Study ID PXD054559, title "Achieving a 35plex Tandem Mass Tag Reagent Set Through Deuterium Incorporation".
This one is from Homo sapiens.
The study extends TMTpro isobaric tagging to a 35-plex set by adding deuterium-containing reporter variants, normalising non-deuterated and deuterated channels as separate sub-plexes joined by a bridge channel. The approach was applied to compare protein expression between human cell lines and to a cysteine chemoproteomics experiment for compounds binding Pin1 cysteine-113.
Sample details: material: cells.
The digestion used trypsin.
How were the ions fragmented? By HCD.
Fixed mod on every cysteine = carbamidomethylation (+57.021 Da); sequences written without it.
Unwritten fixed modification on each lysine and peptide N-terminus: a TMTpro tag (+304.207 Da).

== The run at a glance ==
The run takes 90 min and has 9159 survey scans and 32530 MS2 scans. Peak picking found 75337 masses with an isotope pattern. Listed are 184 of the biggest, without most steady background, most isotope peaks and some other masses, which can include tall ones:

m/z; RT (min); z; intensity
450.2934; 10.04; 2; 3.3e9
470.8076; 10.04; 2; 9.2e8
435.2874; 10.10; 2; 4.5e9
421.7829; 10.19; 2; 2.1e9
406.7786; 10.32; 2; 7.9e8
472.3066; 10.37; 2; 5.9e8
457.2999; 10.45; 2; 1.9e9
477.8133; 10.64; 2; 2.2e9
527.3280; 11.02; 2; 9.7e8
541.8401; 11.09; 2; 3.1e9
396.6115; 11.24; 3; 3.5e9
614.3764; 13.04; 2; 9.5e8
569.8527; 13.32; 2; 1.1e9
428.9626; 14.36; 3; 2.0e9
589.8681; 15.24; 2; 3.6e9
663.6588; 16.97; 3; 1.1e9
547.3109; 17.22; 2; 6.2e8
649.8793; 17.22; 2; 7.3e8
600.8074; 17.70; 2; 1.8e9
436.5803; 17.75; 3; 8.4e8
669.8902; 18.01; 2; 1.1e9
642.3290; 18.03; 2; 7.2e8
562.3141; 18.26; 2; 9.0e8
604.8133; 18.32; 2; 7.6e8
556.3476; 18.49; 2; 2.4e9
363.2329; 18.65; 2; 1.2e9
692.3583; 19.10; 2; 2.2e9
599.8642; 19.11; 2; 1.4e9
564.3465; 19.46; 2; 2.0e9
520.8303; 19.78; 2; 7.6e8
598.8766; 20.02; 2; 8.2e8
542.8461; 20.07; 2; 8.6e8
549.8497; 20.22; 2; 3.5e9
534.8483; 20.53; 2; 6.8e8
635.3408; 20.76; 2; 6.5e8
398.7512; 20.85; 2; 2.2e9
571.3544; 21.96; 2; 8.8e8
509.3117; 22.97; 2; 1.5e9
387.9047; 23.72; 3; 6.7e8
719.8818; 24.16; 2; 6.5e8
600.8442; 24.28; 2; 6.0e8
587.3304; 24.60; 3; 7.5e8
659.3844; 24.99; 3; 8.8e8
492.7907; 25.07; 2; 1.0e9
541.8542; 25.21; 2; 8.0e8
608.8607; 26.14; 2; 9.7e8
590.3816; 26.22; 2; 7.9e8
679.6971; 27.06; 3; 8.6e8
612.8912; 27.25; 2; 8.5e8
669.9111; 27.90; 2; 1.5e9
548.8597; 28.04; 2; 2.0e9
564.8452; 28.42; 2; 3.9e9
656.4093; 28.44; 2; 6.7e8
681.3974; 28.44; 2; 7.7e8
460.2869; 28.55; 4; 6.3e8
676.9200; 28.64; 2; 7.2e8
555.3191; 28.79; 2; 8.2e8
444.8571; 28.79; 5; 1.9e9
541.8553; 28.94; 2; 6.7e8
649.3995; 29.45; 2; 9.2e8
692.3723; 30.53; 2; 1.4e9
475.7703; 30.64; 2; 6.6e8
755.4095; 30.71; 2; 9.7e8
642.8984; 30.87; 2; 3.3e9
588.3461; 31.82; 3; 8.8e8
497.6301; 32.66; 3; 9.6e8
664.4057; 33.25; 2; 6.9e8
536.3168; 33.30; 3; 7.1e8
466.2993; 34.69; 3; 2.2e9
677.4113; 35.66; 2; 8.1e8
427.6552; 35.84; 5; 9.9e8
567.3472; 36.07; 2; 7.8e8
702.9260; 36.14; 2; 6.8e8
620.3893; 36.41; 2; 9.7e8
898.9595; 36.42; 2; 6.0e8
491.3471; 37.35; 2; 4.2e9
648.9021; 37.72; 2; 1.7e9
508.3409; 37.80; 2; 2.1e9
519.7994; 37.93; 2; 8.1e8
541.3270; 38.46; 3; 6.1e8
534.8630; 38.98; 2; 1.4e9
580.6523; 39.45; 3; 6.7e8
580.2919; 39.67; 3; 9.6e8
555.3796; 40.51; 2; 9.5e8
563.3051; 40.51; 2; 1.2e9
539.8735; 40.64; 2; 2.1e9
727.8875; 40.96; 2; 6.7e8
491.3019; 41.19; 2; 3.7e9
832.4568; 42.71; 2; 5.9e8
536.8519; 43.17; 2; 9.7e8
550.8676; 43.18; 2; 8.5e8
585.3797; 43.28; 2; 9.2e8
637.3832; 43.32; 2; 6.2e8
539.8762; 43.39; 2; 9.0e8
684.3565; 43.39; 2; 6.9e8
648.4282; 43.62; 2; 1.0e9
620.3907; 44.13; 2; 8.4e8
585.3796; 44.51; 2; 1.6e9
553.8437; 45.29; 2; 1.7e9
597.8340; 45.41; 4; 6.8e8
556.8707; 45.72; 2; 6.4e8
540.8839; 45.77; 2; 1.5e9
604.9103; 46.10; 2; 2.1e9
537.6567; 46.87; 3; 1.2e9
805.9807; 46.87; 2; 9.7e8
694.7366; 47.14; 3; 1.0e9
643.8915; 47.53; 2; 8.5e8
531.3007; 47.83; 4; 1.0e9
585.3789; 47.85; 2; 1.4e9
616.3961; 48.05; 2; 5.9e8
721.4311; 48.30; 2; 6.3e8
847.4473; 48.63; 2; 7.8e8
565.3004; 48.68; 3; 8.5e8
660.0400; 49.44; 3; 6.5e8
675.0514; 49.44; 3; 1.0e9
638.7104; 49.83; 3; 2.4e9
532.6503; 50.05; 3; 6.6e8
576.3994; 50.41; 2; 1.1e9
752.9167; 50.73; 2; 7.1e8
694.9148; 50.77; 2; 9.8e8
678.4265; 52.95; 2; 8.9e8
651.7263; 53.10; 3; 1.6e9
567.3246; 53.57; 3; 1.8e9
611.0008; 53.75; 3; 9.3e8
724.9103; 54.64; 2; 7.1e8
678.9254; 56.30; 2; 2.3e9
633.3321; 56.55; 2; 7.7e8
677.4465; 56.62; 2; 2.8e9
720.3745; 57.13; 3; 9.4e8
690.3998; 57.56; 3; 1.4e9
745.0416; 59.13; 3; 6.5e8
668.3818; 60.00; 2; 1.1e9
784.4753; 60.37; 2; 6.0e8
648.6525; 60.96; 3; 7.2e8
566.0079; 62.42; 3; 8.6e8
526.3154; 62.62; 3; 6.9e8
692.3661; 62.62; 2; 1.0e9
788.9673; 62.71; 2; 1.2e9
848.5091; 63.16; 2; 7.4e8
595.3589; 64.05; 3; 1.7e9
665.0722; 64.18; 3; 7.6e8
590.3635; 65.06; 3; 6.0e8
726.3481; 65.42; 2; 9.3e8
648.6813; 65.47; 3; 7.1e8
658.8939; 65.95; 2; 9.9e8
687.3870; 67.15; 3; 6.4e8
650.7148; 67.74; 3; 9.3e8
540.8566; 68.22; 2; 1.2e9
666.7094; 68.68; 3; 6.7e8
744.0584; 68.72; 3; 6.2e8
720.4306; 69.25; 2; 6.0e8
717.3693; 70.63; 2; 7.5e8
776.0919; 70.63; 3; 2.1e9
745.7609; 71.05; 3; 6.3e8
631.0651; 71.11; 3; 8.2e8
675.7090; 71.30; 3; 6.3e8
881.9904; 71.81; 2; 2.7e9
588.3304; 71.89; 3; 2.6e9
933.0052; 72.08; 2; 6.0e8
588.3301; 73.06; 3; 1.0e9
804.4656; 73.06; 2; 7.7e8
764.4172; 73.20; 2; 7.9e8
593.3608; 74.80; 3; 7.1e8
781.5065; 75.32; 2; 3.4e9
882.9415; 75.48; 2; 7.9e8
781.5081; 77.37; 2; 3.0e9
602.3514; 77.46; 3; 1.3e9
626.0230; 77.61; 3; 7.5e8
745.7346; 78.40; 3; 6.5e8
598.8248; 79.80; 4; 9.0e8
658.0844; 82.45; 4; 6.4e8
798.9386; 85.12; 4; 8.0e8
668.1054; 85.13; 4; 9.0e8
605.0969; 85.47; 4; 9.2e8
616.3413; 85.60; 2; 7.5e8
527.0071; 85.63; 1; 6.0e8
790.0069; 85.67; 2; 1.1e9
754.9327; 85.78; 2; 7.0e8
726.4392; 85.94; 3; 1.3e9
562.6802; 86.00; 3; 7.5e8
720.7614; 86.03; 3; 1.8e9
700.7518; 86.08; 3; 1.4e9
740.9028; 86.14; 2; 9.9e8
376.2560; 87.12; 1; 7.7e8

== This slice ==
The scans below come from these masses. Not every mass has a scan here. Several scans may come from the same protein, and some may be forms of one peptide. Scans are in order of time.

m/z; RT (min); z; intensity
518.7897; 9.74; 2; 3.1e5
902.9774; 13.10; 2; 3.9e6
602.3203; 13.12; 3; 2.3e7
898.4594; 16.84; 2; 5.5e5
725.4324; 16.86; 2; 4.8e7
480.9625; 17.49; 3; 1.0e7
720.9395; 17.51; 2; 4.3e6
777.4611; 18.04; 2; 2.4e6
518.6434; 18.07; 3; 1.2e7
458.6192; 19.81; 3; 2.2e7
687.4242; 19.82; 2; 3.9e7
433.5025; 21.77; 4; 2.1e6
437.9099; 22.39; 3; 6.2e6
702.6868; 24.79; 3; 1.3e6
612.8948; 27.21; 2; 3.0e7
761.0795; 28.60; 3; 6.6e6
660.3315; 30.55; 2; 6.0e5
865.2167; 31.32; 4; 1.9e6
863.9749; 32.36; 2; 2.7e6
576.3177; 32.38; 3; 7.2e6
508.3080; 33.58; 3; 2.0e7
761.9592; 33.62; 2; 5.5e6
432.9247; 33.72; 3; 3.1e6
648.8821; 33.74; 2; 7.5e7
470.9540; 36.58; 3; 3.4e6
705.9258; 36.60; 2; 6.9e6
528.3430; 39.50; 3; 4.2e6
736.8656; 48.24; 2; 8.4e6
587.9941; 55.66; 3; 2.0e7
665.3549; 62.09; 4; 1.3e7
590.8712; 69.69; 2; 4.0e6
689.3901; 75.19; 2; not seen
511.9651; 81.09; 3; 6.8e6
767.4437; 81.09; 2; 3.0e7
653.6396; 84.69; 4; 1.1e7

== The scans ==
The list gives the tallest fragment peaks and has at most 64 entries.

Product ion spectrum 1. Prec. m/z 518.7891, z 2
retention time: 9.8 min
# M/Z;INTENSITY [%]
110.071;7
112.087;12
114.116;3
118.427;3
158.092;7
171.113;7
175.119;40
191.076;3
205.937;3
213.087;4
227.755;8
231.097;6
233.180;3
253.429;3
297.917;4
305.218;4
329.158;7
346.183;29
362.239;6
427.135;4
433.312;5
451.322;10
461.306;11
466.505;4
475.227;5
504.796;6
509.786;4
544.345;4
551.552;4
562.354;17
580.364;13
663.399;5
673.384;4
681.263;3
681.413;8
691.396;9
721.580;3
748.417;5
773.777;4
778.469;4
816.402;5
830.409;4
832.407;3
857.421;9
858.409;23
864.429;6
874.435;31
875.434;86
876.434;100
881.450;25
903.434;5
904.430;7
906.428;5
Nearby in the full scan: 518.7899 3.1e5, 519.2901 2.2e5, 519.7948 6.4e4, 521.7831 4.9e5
Possible sequences:
1. GVTEGNR | 99%
Source protein: SPATS2-like protein (SPATS2L, Q9NUQ6)
What each peak is:
112.087 → immonium R-17
158.092 → y1-17
175.119 → y1
305.218 → intact tag
329.158 → y3-17
346.183 → y3
362.239 → b1
433.312 → a2
461.306 → b2
475.227 → y4
509.786 → prec-18^2
544.345 → b3-18
562.354 → b3
663.399 → a4
673.384 → b4-18
691.396 → b4
748.417 → b5

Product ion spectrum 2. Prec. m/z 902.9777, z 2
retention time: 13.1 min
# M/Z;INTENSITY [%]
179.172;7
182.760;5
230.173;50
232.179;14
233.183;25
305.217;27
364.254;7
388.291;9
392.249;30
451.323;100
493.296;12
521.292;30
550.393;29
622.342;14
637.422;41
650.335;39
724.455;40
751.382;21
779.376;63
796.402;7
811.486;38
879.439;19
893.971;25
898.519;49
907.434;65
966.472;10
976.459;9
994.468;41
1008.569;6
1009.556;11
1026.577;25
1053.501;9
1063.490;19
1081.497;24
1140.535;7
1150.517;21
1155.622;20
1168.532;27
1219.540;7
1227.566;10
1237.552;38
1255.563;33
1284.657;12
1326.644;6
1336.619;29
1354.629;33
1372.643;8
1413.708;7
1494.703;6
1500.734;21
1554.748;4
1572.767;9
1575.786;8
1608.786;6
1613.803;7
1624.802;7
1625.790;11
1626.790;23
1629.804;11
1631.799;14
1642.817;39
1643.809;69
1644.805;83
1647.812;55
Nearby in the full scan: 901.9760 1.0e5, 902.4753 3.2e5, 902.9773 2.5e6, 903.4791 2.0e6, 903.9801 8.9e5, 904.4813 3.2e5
Possible sequences:
1. SEEEQSSSSVK | 99%
Source protein: Heterogeneous nuclear ribonucleoproteins C1/C2 (HNRNPC, P07910)
What each peak is:
305.217 → intact tag
364.254 → a1
392.249 → b1
451.323 → y1
493.296 → a2
521.292 → b2
550.393 → y2
622.342 → a3
637.422 → y3
650.335 → b3
724.455 → y4
751.382 → a4
779.376 → b4
811.486 → y5
879.439 → a5
893.971 → prec-18^2
898.519 → y6
907.434 → b5
966.472 → a6
976.459 → b6-18
994.468 → b6
1008.569 → y7-18
1009.556 → y7-17
1026.577 → y7
1053.501 → a7
1063.490 → b7-18
1081.497 → b7
1140.535 → a8
1150.517 → b8-18
1155.622 → y8
1168.532 → b8
1227.566 → a9
1237.552 → b9-18
1255.563 → b9
1284.657 → y9
1326.644 → a10
1336.619 → b10-18
1354.629 → b10
1413.708 → y10

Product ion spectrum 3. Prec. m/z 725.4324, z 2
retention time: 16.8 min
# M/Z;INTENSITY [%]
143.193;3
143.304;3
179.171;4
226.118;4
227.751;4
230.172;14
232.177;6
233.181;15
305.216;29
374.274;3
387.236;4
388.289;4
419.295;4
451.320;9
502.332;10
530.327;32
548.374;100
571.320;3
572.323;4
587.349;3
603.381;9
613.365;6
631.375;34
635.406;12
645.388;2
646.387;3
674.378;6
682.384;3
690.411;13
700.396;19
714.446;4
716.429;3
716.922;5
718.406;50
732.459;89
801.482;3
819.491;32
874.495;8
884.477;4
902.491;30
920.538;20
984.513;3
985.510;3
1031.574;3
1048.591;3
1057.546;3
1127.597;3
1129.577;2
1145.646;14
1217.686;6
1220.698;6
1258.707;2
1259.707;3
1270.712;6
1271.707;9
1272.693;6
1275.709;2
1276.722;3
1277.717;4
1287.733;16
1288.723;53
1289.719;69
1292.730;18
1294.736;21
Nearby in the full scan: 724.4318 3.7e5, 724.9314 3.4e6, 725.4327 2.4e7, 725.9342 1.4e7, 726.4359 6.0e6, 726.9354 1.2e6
Possible sequences:
1. PQTSPSPK | 99%
Source protein: Adenylyl cyclase-associated protein 1 (CAP1, Q01518)
What each peak is:
305.216 → intact tag
374.274 → a1
451.320 → y1
502.332 → a2
530.327 → b2
548.374 → y2
603.381 → a3
613.365 → b3-18
631.375 → b3
635.406 → y3
690.411 → a4
700.396 → b4-18
714.446 → y4-18
716.429 → prec-18^2
716.922 → prec-17^2
718.406 → b4
732.459 → y4
801.482 → y5-18
819.491 → y5
874.495 → a6
884.477 → b6-18
902.491 → b6
920.538 → y6
1031.574 → y7-17
1048.591 → y7

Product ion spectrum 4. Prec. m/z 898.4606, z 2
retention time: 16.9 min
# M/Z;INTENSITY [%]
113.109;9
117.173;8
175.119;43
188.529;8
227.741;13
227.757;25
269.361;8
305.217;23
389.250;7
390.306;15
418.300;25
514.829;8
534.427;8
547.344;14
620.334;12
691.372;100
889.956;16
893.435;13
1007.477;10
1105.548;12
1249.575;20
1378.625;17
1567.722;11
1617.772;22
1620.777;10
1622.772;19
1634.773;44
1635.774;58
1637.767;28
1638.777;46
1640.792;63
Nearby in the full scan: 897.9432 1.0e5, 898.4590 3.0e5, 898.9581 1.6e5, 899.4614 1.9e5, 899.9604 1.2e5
Possible sequences:
1. IENQNSDAGSSTIR | 99%
Source protein: Zinc finger FYVE domain-containing protein 26 (ZFYVE26, Q68DK2)
What each peak is:
175.119 → y1
305.217 → intact tag
389.250 → y3
390.306 → a1
418.300 → b1
547.344 → b2
620.334 → y6
691.372 → y7
889.956 → prec-17^2
893.435 → y9
1007.477 → y10
1105.548 → b7
1249.575 → y12
1378.625 → y13

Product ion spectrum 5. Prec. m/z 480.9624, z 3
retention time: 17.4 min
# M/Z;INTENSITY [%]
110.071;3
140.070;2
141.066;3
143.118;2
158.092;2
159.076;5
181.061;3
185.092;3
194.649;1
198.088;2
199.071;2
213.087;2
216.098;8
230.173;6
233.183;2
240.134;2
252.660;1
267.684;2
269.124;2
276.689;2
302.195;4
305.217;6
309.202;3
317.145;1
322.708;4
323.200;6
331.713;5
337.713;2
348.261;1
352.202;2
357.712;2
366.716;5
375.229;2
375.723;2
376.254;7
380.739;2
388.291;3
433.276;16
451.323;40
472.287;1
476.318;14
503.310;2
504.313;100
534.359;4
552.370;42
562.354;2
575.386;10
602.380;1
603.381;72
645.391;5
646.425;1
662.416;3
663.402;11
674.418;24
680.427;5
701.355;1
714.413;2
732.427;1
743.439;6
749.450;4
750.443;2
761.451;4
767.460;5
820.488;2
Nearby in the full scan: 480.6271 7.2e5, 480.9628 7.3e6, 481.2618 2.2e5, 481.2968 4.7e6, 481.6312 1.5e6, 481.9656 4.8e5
Possible sequences:
1. AGAVASQTK | 99%
Source protein: Treacle protein (TCOF1, Q13428)
What each peak is:
141.066 → int(AS-18)
159.076 → int(AS)
198.088 → int(SQ-18)
216.098 → int(SQ)
267.684 → y2-18^2
276.689 → y2^2
305.217 → intact tag
317.145 → int(SQT)
331.713 → y3-18^2
348.261 → a1
375.229 → y4-18^2
375.723 → y4-17^2
376.254 → b1
433.276 → b2
451.323 → y1
476.318 → a3
504.313 → b3
534.359 → y2-18
552.370 → y2
575.386 → a4
603.381 → b4
646.425 → a5
662.416 → y3-18
663.402 → y3-17
674.418 → b5
680.427 → y3
743.439 → b6-18
749.450 → y4-18
750.443 → y4-17
761.451 → b6
767.460 → y4
820.488 → y5-18

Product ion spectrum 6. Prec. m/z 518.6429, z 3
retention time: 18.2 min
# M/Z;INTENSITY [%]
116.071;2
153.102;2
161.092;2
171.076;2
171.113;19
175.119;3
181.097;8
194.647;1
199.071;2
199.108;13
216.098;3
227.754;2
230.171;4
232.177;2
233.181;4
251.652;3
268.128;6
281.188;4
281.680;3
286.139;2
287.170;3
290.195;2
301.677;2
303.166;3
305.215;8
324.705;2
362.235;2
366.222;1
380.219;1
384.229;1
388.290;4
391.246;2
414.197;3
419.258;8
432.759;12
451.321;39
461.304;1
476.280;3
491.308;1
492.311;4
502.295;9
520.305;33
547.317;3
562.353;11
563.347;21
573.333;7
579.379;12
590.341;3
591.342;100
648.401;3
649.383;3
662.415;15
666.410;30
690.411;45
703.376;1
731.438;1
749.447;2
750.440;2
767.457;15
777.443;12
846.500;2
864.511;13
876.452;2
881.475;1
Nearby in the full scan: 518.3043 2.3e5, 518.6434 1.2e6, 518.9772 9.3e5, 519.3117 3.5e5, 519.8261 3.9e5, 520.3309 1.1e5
Possible sequences:
1. GGTAVPTSQK | 99%
Source protein: Mitochondrial import inner membrane translocase subunit Tim21 (TIMM21, Q9BVV7)
What each peak is:
171.113 → int(AV)
181.097 → int(PT-18)
199.108 → int(PT)
216.098 → int(SQ)
268.128 → int(PTS-18)
281.680 → y2-17^2
286.139 → int(PTS)
290.195 → y2^2
305.215 → intact tag
324.705 → y3-18^2
362.235 → b1
384.229 → y4^2
414.197 → int(PTSQ)
419.258 → b2
432.759 → y5^2
451.321 → y1
492.311 → a3
502.295 → b3-18
520.305 → b3
562.353 → y2-17
563.347 → a4
573.333 → b4-18
579.379 → y2
591.342 → b4
648.401 → y3-18
649.383 → y3-17
662.415 → a5
666.410 → y3
690.411 → b5
749.447 → y4-18
767.457 → y4
846.500 → y5-18
864.511 → y5

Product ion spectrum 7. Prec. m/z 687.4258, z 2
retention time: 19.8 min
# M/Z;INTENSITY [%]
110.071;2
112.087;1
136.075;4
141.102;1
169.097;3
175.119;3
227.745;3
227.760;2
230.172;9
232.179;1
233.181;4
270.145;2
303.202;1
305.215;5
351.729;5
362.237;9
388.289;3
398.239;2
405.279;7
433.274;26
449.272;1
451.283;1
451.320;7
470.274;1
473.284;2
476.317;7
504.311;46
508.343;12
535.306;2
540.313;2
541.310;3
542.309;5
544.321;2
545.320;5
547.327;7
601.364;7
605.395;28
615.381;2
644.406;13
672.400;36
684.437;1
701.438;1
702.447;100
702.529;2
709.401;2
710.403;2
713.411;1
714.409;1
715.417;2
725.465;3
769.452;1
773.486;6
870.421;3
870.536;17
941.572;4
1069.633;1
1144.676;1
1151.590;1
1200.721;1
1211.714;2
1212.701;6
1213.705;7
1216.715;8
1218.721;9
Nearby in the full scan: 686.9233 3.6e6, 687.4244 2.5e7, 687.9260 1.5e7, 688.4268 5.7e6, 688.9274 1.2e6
Possible sequences:
1. GAAPAPPGK | 99%
Source protein: Treacle protein (TCOF1, Q13428)
What each peak is:
141.102 → int(AP-28)
169.097 → int(AP)
305.215 → intact tag
351.729 → y4^2
362.237 → b1
405.279 → a2
433.274 → b2
451.320 → y1
476.317 → a3
504.311 → b3
508.343 → y2
601.364 → b4
605.395 → y3
644.406 → a5
672.400 → b5
684.437 → y4-18
702.447 → y4
769.452 → b6
773.486 → y5
870.536 → y6
941.572 → y7

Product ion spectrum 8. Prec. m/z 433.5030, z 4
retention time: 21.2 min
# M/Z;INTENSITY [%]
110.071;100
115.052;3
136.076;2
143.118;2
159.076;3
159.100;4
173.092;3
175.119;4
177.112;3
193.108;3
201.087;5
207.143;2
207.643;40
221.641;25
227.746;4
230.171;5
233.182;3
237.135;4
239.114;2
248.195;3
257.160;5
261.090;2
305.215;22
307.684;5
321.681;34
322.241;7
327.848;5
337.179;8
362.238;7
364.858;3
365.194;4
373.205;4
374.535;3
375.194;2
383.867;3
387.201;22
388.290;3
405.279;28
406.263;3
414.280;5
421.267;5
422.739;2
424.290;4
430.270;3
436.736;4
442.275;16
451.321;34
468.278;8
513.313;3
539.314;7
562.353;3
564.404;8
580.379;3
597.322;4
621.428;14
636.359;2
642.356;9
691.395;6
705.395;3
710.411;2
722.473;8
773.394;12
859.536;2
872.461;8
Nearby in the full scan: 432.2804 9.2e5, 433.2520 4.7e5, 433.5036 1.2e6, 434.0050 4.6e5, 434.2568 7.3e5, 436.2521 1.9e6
Possible sequences:
1. HAEMVHTGLK | 99%
Source protein: Adenylyl cyclase-associated protein 1 (CAP1, Q01518)
What each peak is:
110.071 → immonium H
159.076 → int(TG)
173.092 → int(AE-28)
201.087 → int(AE)
221.641 → b1^2
237.135 → int(VH)
239.114 → int(HT)
257.160 → b2^2
261.090 → int(EM)
305.215 → intact tag
321.681 → b3^2
337.179 → b6^3
387.201 → b4^2
414.280 → a1
421.267 → y5-18^2
430.270 → y5^2
436.736 → b5^2
442.275 → b1
451.321 → y1
513.313 → b2
564.404 → y2
621.428 → y3
636.359 → y9-18^2
642.356 → b3
722.473 → y4
773.394 → b4
859.536 → y5
872.461 → b5

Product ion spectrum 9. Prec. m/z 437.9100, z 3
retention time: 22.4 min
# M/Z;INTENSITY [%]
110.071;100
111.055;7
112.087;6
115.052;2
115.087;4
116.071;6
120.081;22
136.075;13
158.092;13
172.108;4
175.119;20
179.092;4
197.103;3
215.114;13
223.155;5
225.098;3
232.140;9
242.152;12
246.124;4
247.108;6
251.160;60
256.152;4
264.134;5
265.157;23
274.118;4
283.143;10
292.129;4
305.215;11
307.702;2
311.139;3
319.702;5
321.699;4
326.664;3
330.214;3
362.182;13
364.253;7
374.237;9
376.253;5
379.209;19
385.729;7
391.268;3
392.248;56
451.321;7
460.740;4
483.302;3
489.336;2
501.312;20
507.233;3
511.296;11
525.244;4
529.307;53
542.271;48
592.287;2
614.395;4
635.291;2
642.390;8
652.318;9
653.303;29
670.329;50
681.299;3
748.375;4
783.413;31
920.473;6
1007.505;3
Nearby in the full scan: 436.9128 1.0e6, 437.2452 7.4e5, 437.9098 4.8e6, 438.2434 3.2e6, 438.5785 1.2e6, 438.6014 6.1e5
Possible sequences:
1. SHLQYFGR | 99%
Source protein: Integrin alpha-2 (ITGA2, P17301)
What each peak is:
110.071 → immonium H
112.087 → immonium R-17
120.081 → immonium F
136.075 → immonium Y
158.092 → y1-17
175.119 → y1
215.114 → y2-17
232.140 → y2
242.152 → int(LQ)
256.152 → b2-18^2
264.134 → int(QY-28)
265.157 → b2^2
283.143 → int(YF-28)
292.129 → int(QY)
305.215 → intact tag
311.139 → int(YF)
321.699 → b3^2
362.182 → y3-17
364.253 → a1
379.209 → y3
385.729 → b4^2
392.248 → b1
460.740 → y7^2
501.312 → a2
511.296 → b2-18
525.244 → y4-17
529.307 → b2
542.271 → y4
614.395 → a3
642.390 → b3
653.303 → y5-17
670.329 → y5
783.413 → y6
920.473 → y7

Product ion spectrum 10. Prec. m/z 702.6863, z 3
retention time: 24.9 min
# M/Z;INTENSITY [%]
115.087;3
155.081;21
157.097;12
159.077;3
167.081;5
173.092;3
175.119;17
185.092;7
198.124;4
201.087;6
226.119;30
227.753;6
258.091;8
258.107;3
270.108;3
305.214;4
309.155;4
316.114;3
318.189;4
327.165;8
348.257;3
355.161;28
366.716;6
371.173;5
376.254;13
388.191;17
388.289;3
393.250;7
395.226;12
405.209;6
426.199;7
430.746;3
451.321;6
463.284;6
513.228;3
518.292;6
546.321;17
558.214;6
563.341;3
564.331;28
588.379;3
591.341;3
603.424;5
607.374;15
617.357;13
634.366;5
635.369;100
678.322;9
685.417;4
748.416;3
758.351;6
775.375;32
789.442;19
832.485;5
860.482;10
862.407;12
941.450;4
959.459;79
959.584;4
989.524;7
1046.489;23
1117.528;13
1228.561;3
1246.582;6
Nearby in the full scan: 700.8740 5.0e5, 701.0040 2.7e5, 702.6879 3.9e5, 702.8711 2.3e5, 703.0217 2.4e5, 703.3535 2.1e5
Possible sequences:
1. ASTAPGAEASPSPCITER | 99%
Source protein: ADP-ribosylation factor-like protein 6-interacting protein 4 (ARL6IP4, Q66PJ3)
What each peak is:
155.081 → int(PG)
157.097 → int(SP-28)
159.077 → int(AS)
167.081 → int(SP-18)
173.092 → int(TA)
175.119 → y1
185.092 → int(SP)
201.087 → int(AE)
226.119 → int(APG)
258.091 → int(PC)
258.107 → int(GAE)
305.214 → intact tag
327.165 → int(TAPG)
348.257 → a1
355.161 → int(PGAE)
371.173 → int(PCI)
376.254 → b1
388.191 → y6^2
405.209 → y3
426.199 → int(PGAEA)
463.284 → b2
513.228 → int(PGAEAS)
518.292 → y4
546.321 → b3-18
564.331 → b3
607.374 → a4
617.357 → b4-18
635.369 → b4
678.322 → y5
758.351 → y6-17
775.375 → y6
789.442 → b6
832.485 → a7
860.482 → b7
862.407 → y7
941.450 → y8-18
959.459 → y8
989.524 → b8
1046.489 → y9
1117.528 → y10
1228.561 → y11-18
1246.582 → y11

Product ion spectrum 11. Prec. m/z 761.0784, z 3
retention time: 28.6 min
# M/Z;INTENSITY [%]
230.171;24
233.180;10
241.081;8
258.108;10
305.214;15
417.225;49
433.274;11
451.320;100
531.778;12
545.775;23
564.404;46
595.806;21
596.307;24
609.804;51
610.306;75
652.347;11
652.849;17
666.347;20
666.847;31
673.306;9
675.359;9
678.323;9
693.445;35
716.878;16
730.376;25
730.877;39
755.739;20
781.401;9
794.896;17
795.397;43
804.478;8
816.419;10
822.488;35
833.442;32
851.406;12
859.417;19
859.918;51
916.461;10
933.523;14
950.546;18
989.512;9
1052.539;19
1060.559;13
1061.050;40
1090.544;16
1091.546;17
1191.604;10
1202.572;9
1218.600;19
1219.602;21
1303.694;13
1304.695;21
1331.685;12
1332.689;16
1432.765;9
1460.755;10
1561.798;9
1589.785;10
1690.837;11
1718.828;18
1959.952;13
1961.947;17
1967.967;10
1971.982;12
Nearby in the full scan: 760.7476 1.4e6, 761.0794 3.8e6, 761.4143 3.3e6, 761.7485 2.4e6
Possible sequences:
1. QREDQEQLQEEIK | 99%
Source protein: A-kinase anchor protein 9 (AKAP9, Q99996)
What each peak is:
258.108 → int(QE)
305.214 → intact tag
417.225 → b4^2
433.274 → b1
451.320 → y1
545.775 → b6^2
564.404 → y2
609.804 → b7^2
610.306 → b7^2 M+1
666.347 → b8^2
666.847 → b8^2 M+1
693.445 → y3
730.376 → b9^2
730.877 → b9^2 M+1
794.896 → b10^2
804.478 → y4-18
816.419 → b4-17
822.488 → y4
833.442 → b4
859.417 → b11^2
933.523 → y5-17
950.546 → y5
1090.544 → b6
1091.546 → b6 M+1
1218.600 → b7
1219.602 → b7 M+1
1303.694 → y8-17
1304.695 → y8-17 M+1
1331.685 → b8
1332.689 → b8 M+1

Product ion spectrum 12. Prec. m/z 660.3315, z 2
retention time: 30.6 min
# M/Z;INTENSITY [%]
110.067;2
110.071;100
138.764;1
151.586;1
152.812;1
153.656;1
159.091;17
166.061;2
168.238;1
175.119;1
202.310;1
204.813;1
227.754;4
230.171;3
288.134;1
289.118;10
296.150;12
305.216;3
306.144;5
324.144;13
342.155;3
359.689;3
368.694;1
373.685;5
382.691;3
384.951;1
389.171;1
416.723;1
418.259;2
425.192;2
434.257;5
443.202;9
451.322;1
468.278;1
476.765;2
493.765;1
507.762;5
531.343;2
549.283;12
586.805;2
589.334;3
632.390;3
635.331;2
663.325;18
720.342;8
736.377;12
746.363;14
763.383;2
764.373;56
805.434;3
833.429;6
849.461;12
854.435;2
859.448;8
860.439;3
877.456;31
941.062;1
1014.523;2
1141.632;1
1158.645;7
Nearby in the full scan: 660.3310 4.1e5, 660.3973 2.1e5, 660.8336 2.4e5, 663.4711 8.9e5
Possible sequences:
1. EDNTIHWT | 99%
Source protein: Alpha-2-macroglobulin (A2M, Q7SIH1, Bos taurus), a common contaminant
What each peak is:
110.071 → immonium H
159.091 → immonium W
288.134 → y2-18
296.150 → int(HW-28)
305.216 → intact tag
306.144 → y2
324.144 → int(HW)
425.192 → y3-18
434.257 → b1
443.202 → y3
507.762 → b6^2
549.283 → b2
635.331 → a3
663.325 → b3
736.377 → a4
746.363 → b4-18
764.373 → b4
849.461 → a5
859.448 → b5-18
877.456 → b5
1014.523 → b6

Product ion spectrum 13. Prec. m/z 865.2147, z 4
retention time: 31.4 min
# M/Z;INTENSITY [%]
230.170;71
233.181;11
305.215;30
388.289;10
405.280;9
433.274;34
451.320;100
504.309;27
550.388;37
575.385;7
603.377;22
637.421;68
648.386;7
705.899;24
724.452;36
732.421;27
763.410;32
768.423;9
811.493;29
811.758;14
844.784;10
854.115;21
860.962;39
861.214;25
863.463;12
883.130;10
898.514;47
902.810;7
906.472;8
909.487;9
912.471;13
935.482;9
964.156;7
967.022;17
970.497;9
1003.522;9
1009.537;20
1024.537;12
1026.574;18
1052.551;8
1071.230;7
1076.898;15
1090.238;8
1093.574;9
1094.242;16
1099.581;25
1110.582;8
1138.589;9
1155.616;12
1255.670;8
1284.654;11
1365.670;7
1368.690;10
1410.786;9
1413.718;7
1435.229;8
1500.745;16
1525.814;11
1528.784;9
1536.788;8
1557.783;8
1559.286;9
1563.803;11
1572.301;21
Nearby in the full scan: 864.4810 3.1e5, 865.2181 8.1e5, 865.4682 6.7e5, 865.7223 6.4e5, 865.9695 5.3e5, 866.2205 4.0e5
Against scan 2, this peptide measures about 1652.89 Da heavier. Shared peaks include scan 2's y3, y4, y5, y6, y7, y8, y9 and y10.
Possible sequences:
1. QAVEMKN(+0.98)DKSEEEQSSSSVK | 99%
Source protein: Heterogeneous nuclear ribonucleoproteins C1/C2 (HNRNPC, P07910)
What each peak is:
305.215 → intact tag
405.280 → a1
433.274 → b1
451.320 → y1
504.309 → b2
550.388 → y2
575.385 → a3
603.377 → b3
637.421 → y3
648.386 → b6^2
705.899 → b7^2
724.452 → y4
732.421 → b4
763.410 → b8^2
768.423 → b12^3
811.493 → y5
854.115 → b14^3
860.962 → prec-17^4
861.214 → prec-17^4 M+1
863.463 → b5
883.130 → b15^3
898.514 → y6
909.487 → y16^3
967.022 → y12^2
1009.537 → y7-17
1024.537 → y13^2
1026.574 → y7
1138.589 → y8-17
1155.616 → y8
1284.654 → y9
1410.786 → b7
1413.718 → y10
1500.745 → y11
1525.814 → b8

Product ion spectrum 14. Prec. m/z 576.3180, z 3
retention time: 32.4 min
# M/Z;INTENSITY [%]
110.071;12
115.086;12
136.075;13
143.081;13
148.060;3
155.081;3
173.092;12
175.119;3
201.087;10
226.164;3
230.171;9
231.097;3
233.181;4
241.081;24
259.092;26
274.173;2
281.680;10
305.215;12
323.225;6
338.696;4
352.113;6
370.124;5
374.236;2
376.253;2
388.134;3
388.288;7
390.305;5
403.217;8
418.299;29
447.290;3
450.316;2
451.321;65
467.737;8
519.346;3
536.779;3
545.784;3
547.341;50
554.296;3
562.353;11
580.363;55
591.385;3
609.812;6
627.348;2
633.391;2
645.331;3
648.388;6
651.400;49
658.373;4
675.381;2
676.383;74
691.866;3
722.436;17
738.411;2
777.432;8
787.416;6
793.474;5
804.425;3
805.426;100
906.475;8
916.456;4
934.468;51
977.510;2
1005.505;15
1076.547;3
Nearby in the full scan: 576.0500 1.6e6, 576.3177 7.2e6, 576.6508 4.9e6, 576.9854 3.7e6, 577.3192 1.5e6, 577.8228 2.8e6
Possible sequences:
1. LEEEEAAAEK | 99%
Source protein: 28S rRNA (uridine-N(3))-methyltransferase (SPOUT1, Q5T280)
What each peak is:
115.086 → int(AA-28)
143.081 → int(AA)
173.092 → int(EA-28)
201.087 → int(EA)
226.164 → y1^2
231.097 → int(EE-28)
241.081 → int(EE-18)
259.092 → int(EE)
281.680 → y2-18^2
305.215 → intact tag
370.124 → int(EEE-18)
388.134 → int(EEE)
390.305 → a1
418.299 → b1
451.321 → y1
519.346 → a2
547.341 → b2
562.353 → y2-18
580.363 → y2
633.391 → y3-18
648.388 → a3
651.400 → y3
658.373 → b3-18
676.383 → b3
722.436 → y4
777.432 → a4
787.416 → b4-18
793.474 → y5
805.426 → b4
906.475 → a5
916.456 → b5-18
934.468 → b5
977.510 → a6
1005.505 → b6
1076.547 → b7

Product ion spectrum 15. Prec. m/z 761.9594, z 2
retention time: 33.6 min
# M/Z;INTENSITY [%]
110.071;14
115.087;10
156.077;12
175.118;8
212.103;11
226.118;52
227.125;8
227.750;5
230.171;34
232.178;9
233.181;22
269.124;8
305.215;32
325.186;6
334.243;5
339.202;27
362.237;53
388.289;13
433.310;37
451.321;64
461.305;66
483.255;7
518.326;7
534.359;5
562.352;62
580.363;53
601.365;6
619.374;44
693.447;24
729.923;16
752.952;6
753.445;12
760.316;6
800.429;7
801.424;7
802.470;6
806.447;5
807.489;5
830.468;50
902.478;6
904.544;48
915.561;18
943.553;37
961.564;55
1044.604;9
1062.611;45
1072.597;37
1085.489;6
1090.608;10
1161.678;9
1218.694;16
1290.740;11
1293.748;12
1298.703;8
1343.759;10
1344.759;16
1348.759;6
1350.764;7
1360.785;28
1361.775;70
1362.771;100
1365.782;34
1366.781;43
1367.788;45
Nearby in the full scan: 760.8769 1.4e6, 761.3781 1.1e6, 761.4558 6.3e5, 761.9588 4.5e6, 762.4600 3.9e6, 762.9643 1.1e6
Possible sequences:
1. GVTGPNIEK | 99%
Source protein: a variant or close relative of SPATS2-like protein (SPATS2L, Q9NUQ6)
What each peak is:
212.103 → int(PN)
269.124 → int(GPN)
305.215 → intact tag
325.186 → int(PNI)
334.243 → a1
362.237 → b1
433.310 → a2
451.321 → y1
461.305 → b2
534.359 → a3
562.352 → b3
580.363 → y2
601.365 → b4-18
619.374 → b4
693.447 → y3
752.952 → prec-18^2
753.445 → prec-17^2
802.470 → a6
807.489 → y4
830.468 → b6
904.544 → y5
915.561 → a7
943.553 → b7
961.564 → y6
1044.604 → y7-18
1062.611 → y7
1072.597 → b8
1161.678 → y8

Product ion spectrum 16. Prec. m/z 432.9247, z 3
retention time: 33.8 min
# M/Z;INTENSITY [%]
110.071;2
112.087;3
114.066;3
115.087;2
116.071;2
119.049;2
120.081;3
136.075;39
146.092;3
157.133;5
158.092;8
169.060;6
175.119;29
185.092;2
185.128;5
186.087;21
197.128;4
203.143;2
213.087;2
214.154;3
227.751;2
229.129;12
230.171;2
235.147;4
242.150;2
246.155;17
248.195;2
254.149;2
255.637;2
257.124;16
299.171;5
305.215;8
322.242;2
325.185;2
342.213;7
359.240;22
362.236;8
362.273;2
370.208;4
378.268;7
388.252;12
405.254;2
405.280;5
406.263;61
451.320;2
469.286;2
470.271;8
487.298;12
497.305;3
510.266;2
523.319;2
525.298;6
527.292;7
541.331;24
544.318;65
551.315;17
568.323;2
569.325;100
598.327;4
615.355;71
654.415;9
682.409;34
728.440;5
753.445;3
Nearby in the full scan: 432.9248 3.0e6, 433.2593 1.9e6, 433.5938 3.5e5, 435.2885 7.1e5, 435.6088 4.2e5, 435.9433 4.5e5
Possible sequences:
1. TYLAGQIAR | 99%
Source protein: 28S rRNA (uridine-N(3))-methyltransferase (SPOUT1, Q5T280)
What each peak is:
112.087 → immonium R-17
136.075 → immonium Y
157.133 → int(LA-28)
158.092 → y1-17
175.119 → y1
185.128 → int(LA)
186.087 → int(GQ)
214.154 → int(QI-28)
229.129 → y2-17
242.150 → int(QI)
246.155 → y2
257.124 → int(AGQ)
299.171 → int(GQI)
305.215 → intact tag
342.213 → y3-17
359.240 → y3
370.208 → int(LAGQ)
378.268 → a1
406.263 → b1
469.286 → y4-18
470.271 → y4-17
487.298 → y4
527.292 → y5-17
541.331 → a2
544.318 → y5
551.315 → b2-18
569.325 → b2
598.327 → y6-17
615.355 → y6
654.415 → a3
682.409 → b3
728.440 → y7
753.445 → b4

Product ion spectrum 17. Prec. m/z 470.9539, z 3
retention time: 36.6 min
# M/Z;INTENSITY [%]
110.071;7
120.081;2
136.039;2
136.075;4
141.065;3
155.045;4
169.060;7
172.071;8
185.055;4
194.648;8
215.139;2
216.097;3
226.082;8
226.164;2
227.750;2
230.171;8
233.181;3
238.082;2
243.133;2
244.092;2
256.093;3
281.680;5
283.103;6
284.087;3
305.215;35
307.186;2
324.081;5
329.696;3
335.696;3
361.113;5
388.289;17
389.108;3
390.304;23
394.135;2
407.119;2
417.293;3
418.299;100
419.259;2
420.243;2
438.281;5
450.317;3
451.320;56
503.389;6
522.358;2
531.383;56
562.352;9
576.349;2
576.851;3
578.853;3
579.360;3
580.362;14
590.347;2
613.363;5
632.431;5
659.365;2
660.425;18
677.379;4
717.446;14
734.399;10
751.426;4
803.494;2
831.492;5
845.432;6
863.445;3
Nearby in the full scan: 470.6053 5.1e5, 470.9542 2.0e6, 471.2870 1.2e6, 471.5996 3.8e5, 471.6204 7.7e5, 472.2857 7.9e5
Possible sequences:
1. LLEGNEK | 98%
Source protein: A-kinase anchor protein 9 (AKAP9, Q99996)
What each peak is:
172.071 → int(GN)
215.139 → int(LE-28)
216.097 → int(NE-28)
226.082 → int(NE-18)
226.164 → y1^2
243.133 → int(LE)
244.092 → int(NE)
281.680 → y2-18^2
305.215 → intact tag
390.304 → a1
418.299 → b1
451.320 → y1
503.389 → a2
531.383 → b2
562.352 → y2-18
580.362 → y2
632.431 → a3
660.425 → b3
677.379 → y3-17
717.446 → b4
734.399 → y4-17
751.426 → y4
803.494 → a5
831.492 → b5
863.445 → y5-17

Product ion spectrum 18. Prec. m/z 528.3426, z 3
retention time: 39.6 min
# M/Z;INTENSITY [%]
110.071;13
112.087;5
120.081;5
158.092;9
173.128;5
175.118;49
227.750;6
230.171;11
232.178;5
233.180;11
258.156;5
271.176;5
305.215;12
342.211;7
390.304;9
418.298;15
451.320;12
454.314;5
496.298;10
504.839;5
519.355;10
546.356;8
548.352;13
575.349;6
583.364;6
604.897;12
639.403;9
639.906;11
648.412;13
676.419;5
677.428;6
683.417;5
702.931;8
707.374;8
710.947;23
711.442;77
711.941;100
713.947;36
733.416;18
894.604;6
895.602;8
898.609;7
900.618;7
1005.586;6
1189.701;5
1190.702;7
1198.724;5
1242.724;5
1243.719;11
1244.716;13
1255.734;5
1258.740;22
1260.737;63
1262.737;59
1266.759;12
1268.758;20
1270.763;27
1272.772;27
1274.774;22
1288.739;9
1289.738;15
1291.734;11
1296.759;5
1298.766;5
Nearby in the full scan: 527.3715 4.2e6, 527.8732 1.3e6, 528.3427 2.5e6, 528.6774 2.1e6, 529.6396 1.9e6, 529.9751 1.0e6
Possible sequences:
1. IKGTSLSIR | 99%
Source protein: Alpha-2-macroglobulin (A2M, Q7SIH1, Bos taurus), a common contaminant
What each peak is:
112.087 → immonium R-17
158.092 → y1-17
175.118 → y1
271.176 → y2-17
305.215 → intact tag
390.304 → a1
418.298 → b1
454.314 → b3^2
504.839 → b4^2
548.352 → b5^2
575.349 → y5
583.364 → y8^2
604.897 → b6^2
639.403 → b7-18^2
639.906 → b7-17^2
648.412 → b7^2
733.416 → y7

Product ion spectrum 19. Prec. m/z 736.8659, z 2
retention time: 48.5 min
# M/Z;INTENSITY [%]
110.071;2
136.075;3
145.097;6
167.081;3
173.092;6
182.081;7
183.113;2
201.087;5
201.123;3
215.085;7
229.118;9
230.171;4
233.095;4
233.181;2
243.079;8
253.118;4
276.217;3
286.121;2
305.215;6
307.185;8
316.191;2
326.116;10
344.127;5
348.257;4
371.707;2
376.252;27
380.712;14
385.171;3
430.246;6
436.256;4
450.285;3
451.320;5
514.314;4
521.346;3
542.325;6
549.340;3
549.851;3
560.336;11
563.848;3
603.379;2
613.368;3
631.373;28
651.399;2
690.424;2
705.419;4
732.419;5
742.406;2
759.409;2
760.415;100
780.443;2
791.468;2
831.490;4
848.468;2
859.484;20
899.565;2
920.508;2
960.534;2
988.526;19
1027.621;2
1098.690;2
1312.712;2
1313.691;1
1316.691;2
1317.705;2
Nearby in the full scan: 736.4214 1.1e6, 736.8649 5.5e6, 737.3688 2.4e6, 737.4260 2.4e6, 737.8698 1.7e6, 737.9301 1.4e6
Possible sequences:
1. APSAEVEMTAY | 99%
Source protein: Alpha-2-macroglobulin (A2M, Q7SIH1, Bos taurus), a common contaminant
What each peak is:
136.075 → immonium Y
145.097 → int(TA-28)
173.092 → int(TA)
182.081 → y1
201.087 → int(AE)
201.123 → int(EV-28)
215.085 → int(MT-18)
229.118 → int(EV)
233.095 → int(MT)
253.118 → y2
305.215 → intact tag
348.257 → a1
376.252 → b1
385.171 → int(PSAE)
542.325 → b3-18
560.336 → b3
603.379 → a4
613.368 → b4-18
631.373 → b4
732.419 → a5
742.406 → b5-18
760.415 → b5
831.490 → a6
859.484 → b6
960.534 → a7
988.526 → b7

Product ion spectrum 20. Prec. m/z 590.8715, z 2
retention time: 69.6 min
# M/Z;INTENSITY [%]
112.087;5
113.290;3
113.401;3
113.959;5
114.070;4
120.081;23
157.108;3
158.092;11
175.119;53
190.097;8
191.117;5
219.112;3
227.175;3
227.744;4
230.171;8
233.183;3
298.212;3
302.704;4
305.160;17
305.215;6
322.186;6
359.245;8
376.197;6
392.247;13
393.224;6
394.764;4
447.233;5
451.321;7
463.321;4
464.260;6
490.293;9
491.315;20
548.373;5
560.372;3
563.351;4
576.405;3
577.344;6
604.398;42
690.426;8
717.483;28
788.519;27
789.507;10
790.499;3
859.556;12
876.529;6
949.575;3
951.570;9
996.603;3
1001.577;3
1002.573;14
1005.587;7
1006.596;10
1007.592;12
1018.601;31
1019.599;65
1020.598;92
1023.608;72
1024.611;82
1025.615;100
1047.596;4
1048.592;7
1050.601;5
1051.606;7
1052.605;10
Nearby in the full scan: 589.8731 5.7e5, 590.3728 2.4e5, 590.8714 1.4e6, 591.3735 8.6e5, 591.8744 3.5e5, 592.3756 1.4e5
Possible sequences:
1. SVLLAAFR | 99%
Source protein: A-kinase anchor protein 9 (AKAP9, Q99996)
What each peak is:
112.087 → immonium R-17
120.081 → immonium F
157.108 → y1-18
158.092 → y1-17
175.119 → y1
298.212 → int(LLA)
305.160 → y2-17
305.215 → intact tag
322.186 → y2
376.197 → y3-17
392.247 → b1
393.224 → y3
447.233 → y4-17
463.321 → a2
464.260 → y4
491.315 → b2
576.405 → a3
577.344 → y5
604.398 → b3
690.426 → y6
717.483 → b4
788.519 → b5
789.507 → y7
859.556 → b6

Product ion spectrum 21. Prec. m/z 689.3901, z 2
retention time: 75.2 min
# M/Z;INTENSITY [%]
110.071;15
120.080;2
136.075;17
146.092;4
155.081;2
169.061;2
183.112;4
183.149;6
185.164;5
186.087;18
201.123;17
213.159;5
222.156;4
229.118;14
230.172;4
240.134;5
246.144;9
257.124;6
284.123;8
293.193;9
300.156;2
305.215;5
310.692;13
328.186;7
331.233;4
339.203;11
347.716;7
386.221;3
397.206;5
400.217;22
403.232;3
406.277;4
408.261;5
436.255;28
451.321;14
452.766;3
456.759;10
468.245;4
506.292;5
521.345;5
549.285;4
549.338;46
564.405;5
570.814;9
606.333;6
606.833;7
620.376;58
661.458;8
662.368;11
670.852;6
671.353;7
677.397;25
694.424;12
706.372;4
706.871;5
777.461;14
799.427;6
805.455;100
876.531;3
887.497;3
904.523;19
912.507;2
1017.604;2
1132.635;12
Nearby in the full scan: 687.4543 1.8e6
Possible sequences:
1. MIAGQVLDIN | 99%
Source protein: Heterogeneous nuclear ribonucleoproteins C1/C2 (HNRNPC, P07910)
What each peak is:
185.164 → int(VL-28)
186.087 → int(GQ)
213.159 → int(VL)
229.118 → y2-17
246.144 → y2
257.124 → int(AGQ)
305.215 → intact tag
328.186 → int(VLD)
408.261 → a1
436.255 → b1
521.345 → a2
549.338 → b2
620.376 → b3
677.397 → b4
777.461 → a5
805.455 → b5
876.531 → a6
887.497 → b6-17
904.523 → b6
1017.604 → b7
1132.635 → b8

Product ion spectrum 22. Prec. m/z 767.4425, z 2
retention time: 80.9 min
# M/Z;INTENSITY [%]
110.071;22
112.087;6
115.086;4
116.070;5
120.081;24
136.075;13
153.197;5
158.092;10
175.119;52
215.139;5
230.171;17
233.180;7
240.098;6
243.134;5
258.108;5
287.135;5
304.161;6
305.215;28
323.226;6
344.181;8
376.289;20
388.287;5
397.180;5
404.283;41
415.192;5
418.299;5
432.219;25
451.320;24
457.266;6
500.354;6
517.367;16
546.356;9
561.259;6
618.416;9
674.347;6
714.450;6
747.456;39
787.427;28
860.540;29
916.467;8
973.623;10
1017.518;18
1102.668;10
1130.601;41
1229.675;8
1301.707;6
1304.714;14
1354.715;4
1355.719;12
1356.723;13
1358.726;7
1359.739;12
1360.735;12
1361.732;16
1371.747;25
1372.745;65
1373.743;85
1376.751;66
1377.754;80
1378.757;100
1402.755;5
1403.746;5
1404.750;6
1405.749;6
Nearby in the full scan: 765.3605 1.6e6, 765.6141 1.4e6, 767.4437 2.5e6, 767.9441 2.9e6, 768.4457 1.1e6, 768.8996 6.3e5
Possible sequences:
1. VLTELLEQER | 99%
Source protein: Treacle protein (TCOF1, Q13428)
What each peak is:
112.087 → immonium R-17
158.092 → y1-17
175.119 → y1
287.135 → y2-17
304.161 → y2
305.215 → intact tag
344.181 → int(LTE)
376.289 → a1
404.283 → b1
415.192 → y3-17
432.219 → y3
457.266 → int(LTEL)
517.367 → b2
561.259 → y4
618.416 → b3
674.347 → y5
747.456 → b4
787.427 → y6
860.540 → b5
916.467 → y7
973.623 → b6
1017.518 → y8
1102.668 → b7
1130.601 → y9

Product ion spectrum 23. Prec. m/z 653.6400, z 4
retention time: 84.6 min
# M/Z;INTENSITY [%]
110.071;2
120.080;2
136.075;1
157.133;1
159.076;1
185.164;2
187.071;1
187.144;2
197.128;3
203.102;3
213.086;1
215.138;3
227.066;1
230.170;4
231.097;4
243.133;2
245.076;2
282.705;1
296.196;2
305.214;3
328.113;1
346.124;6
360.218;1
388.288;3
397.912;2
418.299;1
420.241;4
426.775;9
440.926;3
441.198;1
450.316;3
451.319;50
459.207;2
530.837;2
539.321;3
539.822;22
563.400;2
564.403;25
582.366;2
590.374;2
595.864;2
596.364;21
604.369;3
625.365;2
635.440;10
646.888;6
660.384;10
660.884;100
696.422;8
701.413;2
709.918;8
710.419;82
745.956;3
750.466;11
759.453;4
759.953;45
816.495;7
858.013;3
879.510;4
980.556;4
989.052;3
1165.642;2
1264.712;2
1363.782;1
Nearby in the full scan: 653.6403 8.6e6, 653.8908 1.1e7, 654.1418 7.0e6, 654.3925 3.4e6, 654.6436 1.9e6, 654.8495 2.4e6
Possible sequences:
1. DKPELEVVLTEDALK | 99%
Source protein: A-kinase anchor protein 9 (AKAP9, Q99996)
What each peak is:
159.076 → int(DA-28)
187.071 → int(DA)
187.144 → int(LT-28)
197.128 → int(LT-18)
203.102 → int(TE-28)
213.086 → int(TE-18)
215.138 → int(LT)
227.066 → int(ED-18)
231.097 → int(TE)
243.133 → int(EL)
245.076 → int(ED)
282.705 → y2^2
305.214 → intact tag
328.113 → int(TED-18)
346.124 → int(TED)
420.241 → b1
426.775 → b2^2
451.319 → y1
459.207 → int(LTED)
539.822 → b4^2
564.403 → y2
596.364 → b5^2
635.440 → y3
660.884 → b6^2
701.413 → b7-18^2
710.419 → b7^2
750.466 → y4
759.953 → b8^2
816.495 → b9^2
858.013 → b10-18^2
879.510 → y5
980.556 → y6
989.052 → b12^2

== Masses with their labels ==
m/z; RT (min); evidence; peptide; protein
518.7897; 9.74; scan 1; GVTEGNR; SPATS2L
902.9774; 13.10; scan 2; SEEEQSSSSVK; HNRNPC
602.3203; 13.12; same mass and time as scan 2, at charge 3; SEEEQSSSSVK; HNRNPC
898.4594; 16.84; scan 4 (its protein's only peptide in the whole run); IENQNSDAGSSTIR; ZFYVE26 (rests on one peptide)
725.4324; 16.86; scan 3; PQTSPSPK; CAP1
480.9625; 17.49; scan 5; AGAVASQTK; TCOF1
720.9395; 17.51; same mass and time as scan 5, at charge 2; AGAVASQTK; TCOF1
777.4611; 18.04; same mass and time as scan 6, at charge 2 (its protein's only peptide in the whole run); GGTAVPTSQK; TIMM21 (rests on one peptide)
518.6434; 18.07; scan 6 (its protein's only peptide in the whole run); GGTAVPTSQK; TIMM21 (rests on one peptide)
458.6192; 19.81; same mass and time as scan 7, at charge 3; GAAPAPPGK; TCOF1
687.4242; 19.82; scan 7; GAAPAPPGK; TCOF1
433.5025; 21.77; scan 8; HAEMVHTGLK; CAP1
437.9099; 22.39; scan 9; SHLQYFGR; ITGA2
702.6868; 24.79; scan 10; ASTAPGAEASPSPCITER; ARL6IP4
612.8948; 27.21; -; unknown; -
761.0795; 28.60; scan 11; QREDQEQLQEEIK; AKAP9
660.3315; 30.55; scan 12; EDNTIHWT; A2M of Bos taurus, a contaminant
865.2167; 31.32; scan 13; QAVEMKN(+0.98)DKSEEEQSSSSVK; HNRNPC
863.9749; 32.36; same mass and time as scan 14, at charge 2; LEEEEAAAEK; SPOUT1
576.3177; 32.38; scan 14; LEEEEAAAEK; SPOUT1
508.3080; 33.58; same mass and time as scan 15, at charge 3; GVTGPNIEK; a variant or close relative of SPATS2L
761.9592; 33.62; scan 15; GVTGPNIEK; a variant or close relative of SPATS2L
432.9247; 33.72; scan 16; TYLAGQIAR; SPOUT1
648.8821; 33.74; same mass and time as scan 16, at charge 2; TYLAGQIAR; SPOUT1
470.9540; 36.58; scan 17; LLEGNEK; AKAP9
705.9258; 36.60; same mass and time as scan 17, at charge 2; LLEGNEK; AKAP9
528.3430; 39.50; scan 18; IKGTSLSIR; A2M of Bos taurus, a contaminant
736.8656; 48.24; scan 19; APSAEVEMTAY; A2M of Bos taurus, a contaminant
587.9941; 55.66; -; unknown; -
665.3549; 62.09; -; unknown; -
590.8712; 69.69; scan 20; SVLLAAFR; AKAP9
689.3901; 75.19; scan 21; MIAGQVLDIN; HNRNPC
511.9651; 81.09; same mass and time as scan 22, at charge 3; VLTELLEQER; TCOF1
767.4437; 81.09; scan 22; VLTELLEQER; TCOF1
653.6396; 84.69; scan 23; DKPELEVVLTEDALK; AKAP9

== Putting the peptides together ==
- Scans 1 and 15: 2 peptides of SPATS2-like protein (SPATS2L, Q9NUQ6) or of its close relatives.
- Scans 2, 13 and 21: 3 peptides of Heterogeneous nuclear ribonucleoproteins C1/C2 (HNRNPC, P07910). These scans cover residues 74-83 and 224-243 of its 306 residues.
- Scans 3 and 8: 2 peptides of Adenylyl cyclase-associated protein 1 (CAP1, Q01518). These scans cover residues 72-81 and 305-312 of its 475 residues.
- Scans 5, 7 and 22: 3 peptides of Treacle protein (TCOF1, Q13428). These scans cover residues 323-331, 385-393 and 1318-1327 of its 1488 residues.
- Scans 11, 17, 20 and 23: 4 peptides of A-kinase anchor protein 9 (AKAP9, Q99996). These scans cover residues 1619-1631, 2461-2475, 2649-2655 and 3039-3046 of its 3907 residues.
- Scans 12, 18 and 19: 3 peptides of Alpha-2-macroglobulin (A2M, Q7SIH1, Bos taurus), a common contaminant. These scans cover residues 414-422, 1214-1221 and 1238-1248 of its 1510 residues.
- Scans 14 and 16: 2 peptides of 28S rRNA (uridine-N(3))-methyltransferase (SPOUT1, Q5T280). These scans cover residues 57-66 and 94-102 of its 376 residues.